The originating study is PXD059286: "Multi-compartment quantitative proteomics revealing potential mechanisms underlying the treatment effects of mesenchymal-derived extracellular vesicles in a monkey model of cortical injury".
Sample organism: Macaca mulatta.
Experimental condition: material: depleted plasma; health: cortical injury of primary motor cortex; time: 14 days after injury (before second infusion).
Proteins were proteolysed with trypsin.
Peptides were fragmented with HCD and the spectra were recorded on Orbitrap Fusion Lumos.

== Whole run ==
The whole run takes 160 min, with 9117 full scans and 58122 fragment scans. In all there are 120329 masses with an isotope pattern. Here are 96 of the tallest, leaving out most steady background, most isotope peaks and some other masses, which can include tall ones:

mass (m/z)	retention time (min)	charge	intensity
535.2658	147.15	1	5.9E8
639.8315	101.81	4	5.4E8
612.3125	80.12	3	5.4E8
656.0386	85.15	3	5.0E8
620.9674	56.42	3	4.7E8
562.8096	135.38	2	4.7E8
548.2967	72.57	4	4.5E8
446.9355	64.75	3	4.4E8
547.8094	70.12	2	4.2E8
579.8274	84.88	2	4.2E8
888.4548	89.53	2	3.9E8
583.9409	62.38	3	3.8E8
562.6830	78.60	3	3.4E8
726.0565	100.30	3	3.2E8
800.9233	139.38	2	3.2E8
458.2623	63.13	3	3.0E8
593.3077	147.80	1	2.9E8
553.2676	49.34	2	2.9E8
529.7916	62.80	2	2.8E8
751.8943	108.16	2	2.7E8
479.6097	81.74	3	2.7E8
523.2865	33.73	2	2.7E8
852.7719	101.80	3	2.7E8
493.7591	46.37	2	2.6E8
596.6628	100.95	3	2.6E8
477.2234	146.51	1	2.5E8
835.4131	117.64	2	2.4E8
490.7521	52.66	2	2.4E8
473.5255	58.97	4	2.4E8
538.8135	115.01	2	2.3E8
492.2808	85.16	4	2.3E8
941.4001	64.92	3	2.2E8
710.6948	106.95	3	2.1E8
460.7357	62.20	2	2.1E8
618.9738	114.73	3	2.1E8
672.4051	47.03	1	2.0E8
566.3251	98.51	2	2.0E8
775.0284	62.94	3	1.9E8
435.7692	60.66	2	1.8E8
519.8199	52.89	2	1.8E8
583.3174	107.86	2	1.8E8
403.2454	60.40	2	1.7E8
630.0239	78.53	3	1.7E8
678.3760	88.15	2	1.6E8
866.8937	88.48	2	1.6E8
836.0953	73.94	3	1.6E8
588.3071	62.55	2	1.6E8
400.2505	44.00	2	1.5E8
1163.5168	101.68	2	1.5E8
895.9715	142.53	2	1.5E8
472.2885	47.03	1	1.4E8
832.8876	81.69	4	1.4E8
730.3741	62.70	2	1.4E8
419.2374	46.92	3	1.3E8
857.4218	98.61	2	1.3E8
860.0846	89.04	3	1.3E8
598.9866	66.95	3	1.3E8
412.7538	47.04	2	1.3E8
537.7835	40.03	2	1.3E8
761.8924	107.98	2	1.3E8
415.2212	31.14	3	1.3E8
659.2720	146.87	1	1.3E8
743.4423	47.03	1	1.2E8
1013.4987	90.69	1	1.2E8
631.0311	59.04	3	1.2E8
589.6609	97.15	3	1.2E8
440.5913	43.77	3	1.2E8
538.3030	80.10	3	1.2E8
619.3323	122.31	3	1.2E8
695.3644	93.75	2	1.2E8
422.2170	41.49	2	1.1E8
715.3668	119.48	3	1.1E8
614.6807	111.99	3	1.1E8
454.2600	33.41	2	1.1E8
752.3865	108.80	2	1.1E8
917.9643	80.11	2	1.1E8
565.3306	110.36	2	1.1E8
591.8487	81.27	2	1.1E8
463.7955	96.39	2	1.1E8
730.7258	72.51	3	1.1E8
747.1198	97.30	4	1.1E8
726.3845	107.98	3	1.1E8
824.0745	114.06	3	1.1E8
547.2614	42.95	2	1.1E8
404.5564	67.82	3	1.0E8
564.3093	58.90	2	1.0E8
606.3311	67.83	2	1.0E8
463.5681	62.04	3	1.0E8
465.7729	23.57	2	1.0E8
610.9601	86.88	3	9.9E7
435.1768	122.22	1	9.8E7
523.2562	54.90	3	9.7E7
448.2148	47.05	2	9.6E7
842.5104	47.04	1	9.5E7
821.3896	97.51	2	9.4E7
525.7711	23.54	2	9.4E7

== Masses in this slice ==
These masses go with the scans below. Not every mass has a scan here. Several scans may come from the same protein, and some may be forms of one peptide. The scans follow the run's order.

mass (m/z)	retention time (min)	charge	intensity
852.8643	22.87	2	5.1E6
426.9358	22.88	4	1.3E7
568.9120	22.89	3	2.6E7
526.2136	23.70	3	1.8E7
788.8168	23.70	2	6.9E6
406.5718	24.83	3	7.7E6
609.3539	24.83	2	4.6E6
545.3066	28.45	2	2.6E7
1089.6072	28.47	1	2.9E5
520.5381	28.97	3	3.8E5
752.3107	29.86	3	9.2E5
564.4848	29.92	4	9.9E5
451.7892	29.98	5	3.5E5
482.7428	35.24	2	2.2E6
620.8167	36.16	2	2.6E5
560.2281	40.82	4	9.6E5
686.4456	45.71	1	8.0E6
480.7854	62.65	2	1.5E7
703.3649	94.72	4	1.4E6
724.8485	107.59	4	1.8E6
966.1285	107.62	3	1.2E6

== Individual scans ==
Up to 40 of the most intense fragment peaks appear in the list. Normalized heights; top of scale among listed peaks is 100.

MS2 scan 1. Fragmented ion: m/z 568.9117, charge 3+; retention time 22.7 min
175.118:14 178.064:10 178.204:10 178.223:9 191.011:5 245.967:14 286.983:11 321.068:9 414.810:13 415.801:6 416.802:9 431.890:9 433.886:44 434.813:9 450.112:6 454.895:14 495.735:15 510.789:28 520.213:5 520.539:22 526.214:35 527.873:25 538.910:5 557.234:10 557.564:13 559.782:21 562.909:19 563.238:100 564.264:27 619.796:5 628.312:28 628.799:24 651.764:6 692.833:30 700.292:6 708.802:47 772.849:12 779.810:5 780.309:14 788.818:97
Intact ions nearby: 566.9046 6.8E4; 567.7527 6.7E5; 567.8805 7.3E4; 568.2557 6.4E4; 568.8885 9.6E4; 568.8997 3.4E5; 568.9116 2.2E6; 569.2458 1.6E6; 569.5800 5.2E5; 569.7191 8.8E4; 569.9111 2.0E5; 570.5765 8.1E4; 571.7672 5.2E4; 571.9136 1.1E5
Peak assignments: 175.118 -> y1 | 495.735 -> y8(2+) | 564.264 -> y9(2+) | 708.802 -> y11(2+) | 788.818 -> y12(2+) | 526.214 -> y12(3+) | 651.764 -> b10(2+) | 700.292 -> b11(2+) | 779.810 -> y12-H2O(2+) | 780.309 -> y12-NH3(2+) | 562.909 -> parent-H2O(3+) | 563.238 -> parent-NH3(3+) | 321.068 -> internal C(+57.02)C(+57.02) | 450.112 -> internal C(+57.02)C(+57.02)E
Sequence: KC(+57.02)C(+57.02)EHGMRENPMR [confident, 99%]
From: Complement C3 (C3, H9EXI6)

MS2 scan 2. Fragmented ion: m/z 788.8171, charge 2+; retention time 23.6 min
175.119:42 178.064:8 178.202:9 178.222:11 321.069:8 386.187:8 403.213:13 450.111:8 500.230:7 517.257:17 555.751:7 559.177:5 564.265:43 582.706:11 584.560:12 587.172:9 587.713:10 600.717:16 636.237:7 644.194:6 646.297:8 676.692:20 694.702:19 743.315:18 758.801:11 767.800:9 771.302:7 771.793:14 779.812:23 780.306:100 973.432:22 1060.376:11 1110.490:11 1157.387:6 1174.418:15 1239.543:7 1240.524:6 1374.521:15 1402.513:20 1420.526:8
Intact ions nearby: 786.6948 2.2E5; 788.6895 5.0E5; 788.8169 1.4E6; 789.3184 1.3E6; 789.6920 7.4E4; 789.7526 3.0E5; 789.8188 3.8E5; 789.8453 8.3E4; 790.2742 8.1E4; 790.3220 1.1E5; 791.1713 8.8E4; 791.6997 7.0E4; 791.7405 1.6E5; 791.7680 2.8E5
Compared with scan 1, this peptide measures about 128.09 Da lighter. The peaks in common include that scan's y1 and y9(2+). Shifted by that mass, divided by the ion's charge: that scan's b10(2+) to 587.713 (b9(2+) here), b11(2+) to 636.237 (b10(2+) here).
Peak assignments: 175.119 -> y1 | 403.213 -> y3 | 517.257 -> y4 | 646.297 -> y5 | 564.265 -> y9(2+) | 321.069 -> b2 | 450.111 -> b3 | 587.172 -> b4 | 644.194 -> b5 | 1060.376 -> b8 | 1174.418 -> b9 | 587.713 -> b9(2+) | 636.237 -> b10(2+) | 1402.513 -> b11 | 386.187 -> y3-NH3 | 500.230 -> y4-NH3 | 973.432 -> y8-NH3 | 1110.490 -> y9-NH3 | 555.751 -> y9-NH3(2+) | 1239.543 -> y10-NH3 | 1157.387 -> b9-NH3 | 559.177 -> a4 | 1374.521 -> a11 | 779.812 -> parent-H2O(2+) | 780.306 -> parent-NH3(2+)
Sequence: C(+57.02)C(+57.02)EHGMRENPMR [confident, 99%]
From: Complement C3 (C3, H9EXI6)

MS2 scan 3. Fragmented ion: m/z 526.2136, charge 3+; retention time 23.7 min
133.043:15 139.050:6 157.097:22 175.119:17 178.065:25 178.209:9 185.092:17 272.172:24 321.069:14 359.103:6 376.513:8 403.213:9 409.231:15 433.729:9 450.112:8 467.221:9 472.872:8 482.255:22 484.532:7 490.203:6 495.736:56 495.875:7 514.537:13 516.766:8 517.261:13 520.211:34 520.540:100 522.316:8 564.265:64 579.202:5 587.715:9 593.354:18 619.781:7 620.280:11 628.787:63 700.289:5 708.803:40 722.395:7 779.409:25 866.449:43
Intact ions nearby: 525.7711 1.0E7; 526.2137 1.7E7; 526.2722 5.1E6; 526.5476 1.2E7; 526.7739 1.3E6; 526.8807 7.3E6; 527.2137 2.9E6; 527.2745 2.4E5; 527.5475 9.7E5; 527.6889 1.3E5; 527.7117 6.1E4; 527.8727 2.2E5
The same neutral mass as scan 2, at another charge and at about the same time. Recurring here: scan 2's b2, b3, b9(2+), y1, y3, y4 and y9(2+).
Peak assignments: 175.119 -> y1 | 403.213 -> y3 | 517.261 -> y4 | 467.221 -> y7(2+) | 495.736 -> y8(2+) | 564.265 -> y9(2+) | 376.513 -> y9(3+) | 628.787 -> y10(2+) | 708.803 -> y11(2+) | 472.872 -> y11(3+) | 321.069 -> b2 | 450.112 -> b3 | 587.715 -> b9(2+) | 619.781 -> y10-H2O(2+) | 620.280 -> y10-NH3(2+) | 700.289 -> y11-NH3(2+) | 579.202 -> b9-NH3(2+) | 133.043 -> a1 | 520.211 -> parent-H2O(3+) | 520.540 -> parent-NH3(3+)
Sequence: C(+57.02)C(+57.02)EHGMRENPMR [confident, 99%]
From: Complement C3 (C3, H9EXI6)
Looks chimeric with: SPSGEALHPR (2+, m/z 525.77): 185.092 -> b2 | 272.172 -> y2 | 409.231 -> y3 | 522.316 -> y4 | 593.354 -> y5 | 722.395 -> y6 | 866.449 -> y8

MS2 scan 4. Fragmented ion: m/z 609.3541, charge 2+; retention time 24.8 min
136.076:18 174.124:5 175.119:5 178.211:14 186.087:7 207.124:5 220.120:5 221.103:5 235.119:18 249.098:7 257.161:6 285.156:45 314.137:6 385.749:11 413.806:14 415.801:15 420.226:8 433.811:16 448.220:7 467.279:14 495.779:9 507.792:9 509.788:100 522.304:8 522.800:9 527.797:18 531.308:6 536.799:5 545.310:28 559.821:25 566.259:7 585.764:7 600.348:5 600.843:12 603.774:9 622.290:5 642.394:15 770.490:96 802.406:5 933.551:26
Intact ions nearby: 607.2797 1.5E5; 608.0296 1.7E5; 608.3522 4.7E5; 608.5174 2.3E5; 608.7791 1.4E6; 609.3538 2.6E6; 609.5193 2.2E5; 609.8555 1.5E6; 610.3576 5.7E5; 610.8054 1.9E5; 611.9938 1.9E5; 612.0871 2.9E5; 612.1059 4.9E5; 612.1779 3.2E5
Peak assignments: 770.490 -> y6 | 385.749 -> y6(2+) | 933.551 -> y7 | 467.279 -> y7(2+) | 531.308 -> y8(2+) | 559.821 -> y9(2+) | 285.156 -> b3 | 448.220 -> b4 | 802.406 -> b7 | 522.304 -> y8-H2O(2+) | 522.800 -> y8-NH3(2+) | 257.161 -> a3 | 420.226 -> a4 | 600.348 -> parent-H2O(2+) | 600.843 -> parent-NH3(2+) | 186.087 -> internal GQ | 136.076 -> immonium Y
Sequence: VGQYPKELRK [confident, 99%]
From: Complement C3 (C3, H9EXI6)

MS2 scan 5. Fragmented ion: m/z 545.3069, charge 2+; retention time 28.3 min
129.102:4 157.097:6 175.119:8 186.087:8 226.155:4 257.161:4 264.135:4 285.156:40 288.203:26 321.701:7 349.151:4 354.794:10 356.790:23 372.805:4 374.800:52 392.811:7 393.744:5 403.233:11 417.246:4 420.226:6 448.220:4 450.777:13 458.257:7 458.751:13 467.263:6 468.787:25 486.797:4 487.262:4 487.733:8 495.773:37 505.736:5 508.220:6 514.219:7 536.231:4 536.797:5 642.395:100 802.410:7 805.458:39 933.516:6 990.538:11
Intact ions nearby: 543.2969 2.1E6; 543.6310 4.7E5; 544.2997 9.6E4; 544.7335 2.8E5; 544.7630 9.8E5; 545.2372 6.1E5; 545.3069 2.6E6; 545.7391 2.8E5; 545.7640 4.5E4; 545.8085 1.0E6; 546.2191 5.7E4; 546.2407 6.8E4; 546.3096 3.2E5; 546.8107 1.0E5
Against scan 4, the neutral mass is about 128.09 Da lighter. Recurring here: that scan's b3, b4 and b7. Shifted by that mass, divided by the ion's charge: that scan's y6 to 642.395 (y5 here), y6(2+) to 321.701 (y5(2+) here), y7 to 805.458 (y6 here), y7(2+) to 403.233 (y6(2+) here), y8(2+) to 467.263 (y7(2+) here).
Peak assignments: 175.119 -> y1 | 288.203 -> y2 | 417.246 -> y3 | 642.395 -> y5 | 321.701 -> y5(2+) | 805.458 -> y6 | 403.233 -> y6(2+) | 933.516 -> y7 | 467.263 -> y7(2+) | 990.538 -> y8 | 495.773 -> y8(2+) | 157.097 -> b2 | 285.156 -> b3 | 448.220 -> b4 | 802.410 -> b7 | 458.751 -> y7-NH3(2+) | 487.262 -> y8-NH3(2+) | 129.102 -> a2 | 257.161 -> a3 | 420.226 -> a4 | 536.797 -> parent-NH3(2+) | 186.087 -> internal GQ | 226.155 -> internal PK | 349.151 -> internal GQY
Sequence: VGQYPKELR [confident, 99%]
From: Complement C3 (C3, H9EXI6)

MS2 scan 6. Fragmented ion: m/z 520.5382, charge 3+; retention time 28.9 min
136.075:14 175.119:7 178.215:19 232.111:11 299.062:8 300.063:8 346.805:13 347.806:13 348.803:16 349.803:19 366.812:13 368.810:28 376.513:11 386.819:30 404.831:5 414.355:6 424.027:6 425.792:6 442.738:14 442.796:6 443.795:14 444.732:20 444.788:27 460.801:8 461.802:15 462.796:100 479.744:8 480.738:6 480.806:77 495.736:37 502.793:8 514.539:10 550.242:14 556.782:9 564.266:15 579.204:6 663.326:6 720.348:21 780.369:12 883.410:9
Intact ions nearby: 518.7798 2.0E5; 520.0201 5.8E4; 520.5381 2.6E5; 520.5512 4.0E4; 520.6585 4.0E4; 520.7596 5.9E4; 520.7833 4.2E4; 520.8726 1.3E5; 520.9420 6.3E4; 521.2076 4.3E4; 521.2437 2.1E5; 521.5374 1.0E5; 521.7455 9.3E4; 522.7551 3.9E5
Peak assignments: 175.119 -> y1 | 495.736 -> y8(2+) | 564.266 -> y9(2+) | 376.513 -> y9(3+) | 579.204 -> b9(2+) | 514.539 -> parent-H2O(3+)
Sequence: C(+39.99)C(+57.02)EHGMRENPMR [possible, 40%]
From: Complement C3 (C3, H9EXI6), if the peptide is right

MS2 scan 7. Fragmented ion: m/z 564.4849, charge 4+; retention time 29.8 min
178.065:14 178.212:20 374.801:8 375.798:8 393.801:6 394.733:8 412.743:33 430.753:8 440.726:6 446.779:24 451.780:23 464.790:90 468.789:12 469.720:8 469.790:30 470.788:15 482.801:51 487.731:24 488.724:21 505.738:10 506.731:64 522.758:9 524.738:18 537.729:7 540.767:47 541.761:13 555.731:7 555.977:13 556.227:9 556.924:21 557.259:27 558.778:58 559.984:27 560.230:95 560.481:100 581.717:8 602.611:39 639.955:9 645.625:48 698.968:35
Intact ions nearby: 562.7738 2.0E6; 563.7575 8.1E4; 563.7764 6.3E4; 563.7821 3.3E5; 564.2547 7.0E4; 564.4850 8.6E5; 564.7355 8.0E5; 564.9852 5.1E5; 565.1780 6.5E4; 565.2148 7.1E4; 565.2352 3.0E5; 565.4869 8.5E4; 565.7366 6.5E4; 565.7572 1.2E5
Peak assignments: 556.924 -> y13(3+) | 602.611 -> y14(3+) | 645.625 -> y15(3+) | 698.968 -> y16(3+) | 559.984 -> parent-H2O(4+) | 560.230 -> parent-NH3(4+) | 557.259 -> y13(3+) iso1 | 560.481 -> parent-NH3(4+) iso1
Sequence: C(+57.02)C(+57.02)EHGMRENPMRFSC(+57.02)QR [probable, 90%]
From: Complement C3 (C3, H9EXI6)

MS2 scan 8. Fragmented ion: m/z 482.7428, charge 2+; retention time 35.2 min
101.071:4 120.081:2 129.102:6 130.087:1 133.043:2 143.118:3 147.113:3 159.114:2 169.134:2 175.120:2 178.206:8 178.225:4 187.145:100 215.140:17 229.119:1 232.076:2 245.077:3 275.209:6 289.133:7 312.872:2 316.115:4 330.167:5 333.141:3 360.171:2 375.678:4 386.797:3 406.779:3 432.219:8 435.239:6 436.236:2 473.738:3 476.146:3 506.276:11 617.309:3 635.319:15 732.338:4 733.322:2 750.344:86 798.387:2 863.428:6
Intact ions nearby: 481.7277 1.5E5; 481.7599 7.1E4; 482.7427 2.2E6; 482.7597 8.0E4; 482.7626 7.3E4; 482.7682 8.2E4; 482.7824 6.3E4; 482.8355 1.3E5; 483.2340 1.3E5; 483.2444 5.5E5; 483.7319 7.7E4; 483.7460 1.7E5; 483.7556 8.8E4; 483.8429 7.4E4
Peak assignments: 147.113 -> y1 | 275.209 -> y2 | 435.239 -> y3 | 506.276 -> y4 | 635.319 -> y5 | 750.344 -> y6 | 375.678 -> y6(2+) | 863.428 -> y7 | 432.219 -> y7(2+) | 215.140 -> b2 | 330.167 -> b3 | 129.102 -> y1-H2O | 130.087 -> y1-NH3 | 617.309 -> y5-H2O | 732.338 -> y6-H2O | 733.322 -> y6-NH3 | 187.145 -> a2 | 473.738 -> parent-H2O(2+) | 229.119 -> internal LD | 232.076 -> internal AC(+57.02) | 245.077 -> internal DE | 289.133 -> internal C(+57.02)K | 316.115 -> internal DEA | 360.171 -> internal AC(+57.02)K | 476.146 -> internal DEAC(+57.02) | 133.043 -> immonium C(cam)
Sequence: TLDEAC(+57.02)KK [confident, 99%]
From: Complement C3 (C3, H9EXI6)

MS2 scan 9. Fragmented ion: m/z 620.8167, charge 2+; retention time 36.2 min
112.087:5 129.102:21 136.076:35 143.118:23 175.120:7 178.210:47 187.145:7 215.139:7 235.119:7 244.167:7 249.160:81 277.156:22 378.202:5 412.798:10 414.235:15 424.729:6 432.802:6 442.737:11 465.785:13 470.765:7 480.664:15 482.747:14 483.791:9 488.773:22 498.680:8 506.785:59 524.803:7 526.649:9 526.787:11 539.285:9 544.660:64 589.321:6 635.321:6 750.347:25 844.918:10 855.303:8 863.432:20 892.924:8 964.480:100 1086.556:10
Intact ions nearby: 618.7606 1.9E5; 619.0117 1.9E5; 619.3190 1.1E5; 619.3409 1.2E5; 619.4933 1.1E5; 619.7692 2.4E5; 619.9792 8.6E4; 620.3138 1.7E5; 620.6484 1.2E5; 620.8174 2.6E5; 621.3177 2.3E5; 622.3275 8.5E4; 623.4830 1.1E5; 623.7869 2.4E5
Compared with scan 8, this peptide measures about 276.15 Da heavier. Recurring here: that scan's y5, y6 and y7.
Peak assignments: 635.321 -> y5 | 750.347 -> y6 | 863.432 -> y7 | 964.480 -> y8 | 482.747 -> y8(2+) | 539.285 -> y9(2+) | 277.156 -> b2 | 378.202 -> b3 | 129.102 -> y1-H2O | 249.160 -> a2 | 187.145 -> internal IT-CO | 215.139 -> internal IT | 136.076 -> immonium Y
Sequence: YITLDEAC(+57.02)KK [confident, 99%]
From: Complement C3 (C3, H9EXI6)

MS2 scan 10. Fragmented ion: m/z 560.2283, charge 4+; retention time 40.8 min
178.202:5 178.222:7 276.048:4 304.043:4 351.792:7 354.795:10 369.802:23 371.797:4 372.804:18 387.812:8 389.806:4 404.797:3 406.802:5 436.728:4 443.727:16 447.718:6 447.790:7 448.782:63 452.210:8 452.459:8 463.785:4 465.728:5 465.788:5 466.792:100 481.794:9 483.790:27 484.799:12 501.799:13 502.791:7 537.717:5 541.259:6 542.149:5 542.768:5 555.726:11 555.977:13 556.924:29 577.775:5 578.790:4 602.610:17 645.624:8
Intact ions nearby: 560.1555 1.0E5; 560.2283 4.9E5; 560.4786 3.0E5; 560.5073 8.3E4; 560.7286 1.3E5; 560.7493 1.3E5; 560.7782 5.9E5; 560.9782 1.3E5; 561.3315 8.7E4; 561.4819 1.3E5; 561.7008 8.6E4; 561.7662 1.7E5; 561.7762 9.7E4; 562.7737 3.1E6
Peak assignments: no ion series assigned
Sequence: not identified

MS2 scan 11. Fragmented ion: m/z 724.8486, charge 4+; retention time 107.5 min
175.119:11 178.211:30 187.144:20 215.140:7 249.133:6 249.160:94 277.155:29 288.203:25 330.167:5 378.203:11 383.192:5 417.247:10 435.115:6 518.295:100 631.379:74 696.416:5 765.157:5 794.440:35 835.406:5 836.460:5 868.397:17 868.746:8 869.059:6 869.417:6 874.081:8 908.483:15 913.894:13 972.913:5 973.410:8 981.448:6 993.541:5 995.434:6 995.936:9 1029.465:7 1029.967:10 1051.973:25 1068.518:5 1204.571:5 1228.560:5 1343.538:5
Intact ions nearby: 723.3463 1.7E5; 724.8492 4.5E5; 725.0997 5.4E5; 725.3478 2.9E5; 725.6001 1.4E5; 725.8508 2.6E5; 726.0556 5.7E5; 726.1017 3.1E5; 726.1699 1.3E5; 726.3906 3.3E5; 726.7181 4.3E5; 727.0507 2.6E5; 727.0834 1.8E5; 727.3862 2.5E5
Peak assignments: 175.119 -> y1 | 288.203 -> y2 | 417.247 -> y3 | 518.295 -> y4 | 631.379 -> y5 | 794.440 -> y6 | 908.483 -> y7 | 1068.518 -> y8 | 874.081 -> y21(3+) | 277.155 -> b2 | 378.203 -> b3 | 1051.973 -> b17(2+) | 249.160 -> a2 | 187.144 -> internal IT-CO | 215.140 -> internal IT | 330.167 -> internal TLD | 435.115 -> internal C(+57.02)C(+57.02)N
Sequence: YITLDEAC(+57.02)KKAFLDC(+57.02)C(+57.02)NYITELR [confident, 99%]
From: Complement C3 (C3, H9EXI6)

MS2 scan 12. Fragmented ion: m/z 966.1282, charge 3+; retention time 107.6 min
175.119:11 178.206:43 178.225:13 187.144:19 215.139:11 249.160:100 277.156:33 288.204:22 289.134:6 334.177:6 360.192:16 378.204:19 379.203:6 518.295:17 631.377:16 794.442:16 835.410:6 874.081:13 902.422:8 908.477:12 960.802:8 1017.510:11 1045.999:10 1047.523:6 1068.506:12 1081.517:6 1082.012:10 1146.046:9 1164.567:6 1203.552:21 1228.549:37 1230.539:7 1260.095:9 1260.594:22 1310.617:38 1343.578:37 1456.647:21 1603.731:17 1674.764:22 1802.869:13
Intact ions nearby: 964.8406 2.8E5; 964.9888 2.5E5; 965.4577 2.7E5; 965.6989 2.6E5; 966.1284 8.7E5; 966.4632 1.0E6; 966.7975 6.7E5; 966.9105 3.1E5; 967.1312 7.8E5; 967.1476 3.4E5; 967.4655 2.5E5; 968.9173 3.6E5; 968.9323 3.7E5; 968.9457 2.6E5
The same neutral mass as scan 11, at another charge and at about the same time. The peaks in common include that scan's b2, b3, y1, y2, y4, y5, y6 and y21(3+).
Peak assignments: 175.119 -> y1 | 288.204 -> y2 | 518.295 -> y4 | 631.377 -> y5 | 794.442 -> y6 | 1228.549 -> y9 | 1343.578 -> y10 | 1603.731 -> y12 | 1674.764 -> y13 | 1802.869 -> y14 | 1045.999 -> y16(2+) | 1081.517 -> y17(2+) | 1146.046 -> y18(2+) | 1203.552 -> y19(2+) | 1260.095 -> y20(2+) | 1310.617 -> y21(2+) | 874.081 -> y21(3+) | 277.156 -> b2 | 378.204 -> b3 | 360.192 -> b3-H2O | 249.160 -> a2 | 187.144 -> internal IT-CO | 215.139 -> internal IT | 289.134 -> internal C(+57.02)K | 1082.012 -> y17(2+) iso1 | 1260.594 -> y20(2+) iso1
Sequence: YITLDEAC(+57.02)KKAFLDC(+57.02)C(+57.02)NYITELR [confident, 99%]
From: Complement C3 (C3, H9EXI6)

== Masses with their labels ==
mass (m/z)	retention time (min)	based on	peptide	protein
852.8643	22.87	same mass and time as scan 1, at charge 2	KC(+57.02)C(+57.02)EHGMRENPMR	Complement C3 (H9EXI6)
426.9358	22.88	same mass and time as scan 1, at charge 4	KC(+57.02)C(+57.02)EHGMRENPMR	Complement C3 (H9EXI6)
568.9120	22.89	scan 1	KC(+57.02)C(+57.02)EHGMRENPMR	Complement C3 (H9EXI6)
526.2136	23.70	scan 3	C(+57.02)C(+57.02)EHGMRENPMR	Complement C3 (H9EXI6)
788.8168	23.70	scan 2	C(+57.02)C(+57.02)EHGMRENPMR	Complement C3 (H9EXI6)
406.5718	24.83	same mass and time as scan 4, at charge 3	VGQYPKELRK	Complement C3 (H9EXI6)
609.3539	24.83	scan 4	VGQYPKELRK	Complement C3 (H9EXI6)
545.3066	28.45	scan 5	VGQYPKELR	Complement C3 (H9EXI6)
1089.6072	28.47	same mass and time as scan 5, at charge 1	VGQYPKELR	Complement C3 (H9EXI6)
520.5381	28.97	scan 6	C(+39.99)C(+57.02)EHGMRENPMR (only a guess)	Complement C3 (H9EXI6), if the peptide is right
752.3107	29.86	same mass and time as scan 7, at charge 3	C(+57.02)C(+57.02)EHGMRENPMRFSC(+57.02)QR	Complement C3 (H9EXI6)
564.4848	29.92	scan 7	C(+57.02)C(+57.02)EHGMRENPMRFSC(+57.02)QR	Complement C3 (H9EXI6)
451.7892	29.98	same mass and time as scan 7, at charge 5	C(+57.02)C(+57.02)EHGMRENPMRFSC(+57.02)QR	Complement C3 (H9EXI6)
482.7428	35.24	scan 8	TLDEAC(+57.02)KK	Complement C3 (H9EXI6)
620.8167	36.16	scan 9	YITLDEAC(+57.02)KK	Complement C3 (H9EXI6)
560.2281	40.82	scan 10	unassigned	-
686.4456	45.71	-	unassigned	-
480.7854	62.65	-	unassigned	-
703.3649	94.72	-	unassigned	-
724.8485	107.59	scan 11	YITLDEAC(+57.02)KKAFLDC(+57.02)C(+57.02)NYITELR	Complement C3 (H9EXI6)
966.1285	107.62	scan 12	YITLDEAC(+57.02)KKAFLDC(+57.02)C(+57.02)NYITELR	Complement C3 (H9EXI6)

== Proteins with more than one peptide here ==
- Scans 1, 2, 3, 4, 5, 7, 8, 9, 11 and 12: 8 peptides of Complement C3 (C3, H9EXI6). These scans cover residues 683-709 and 713-735 of its 1663 residues. Scan 6 may belong here too.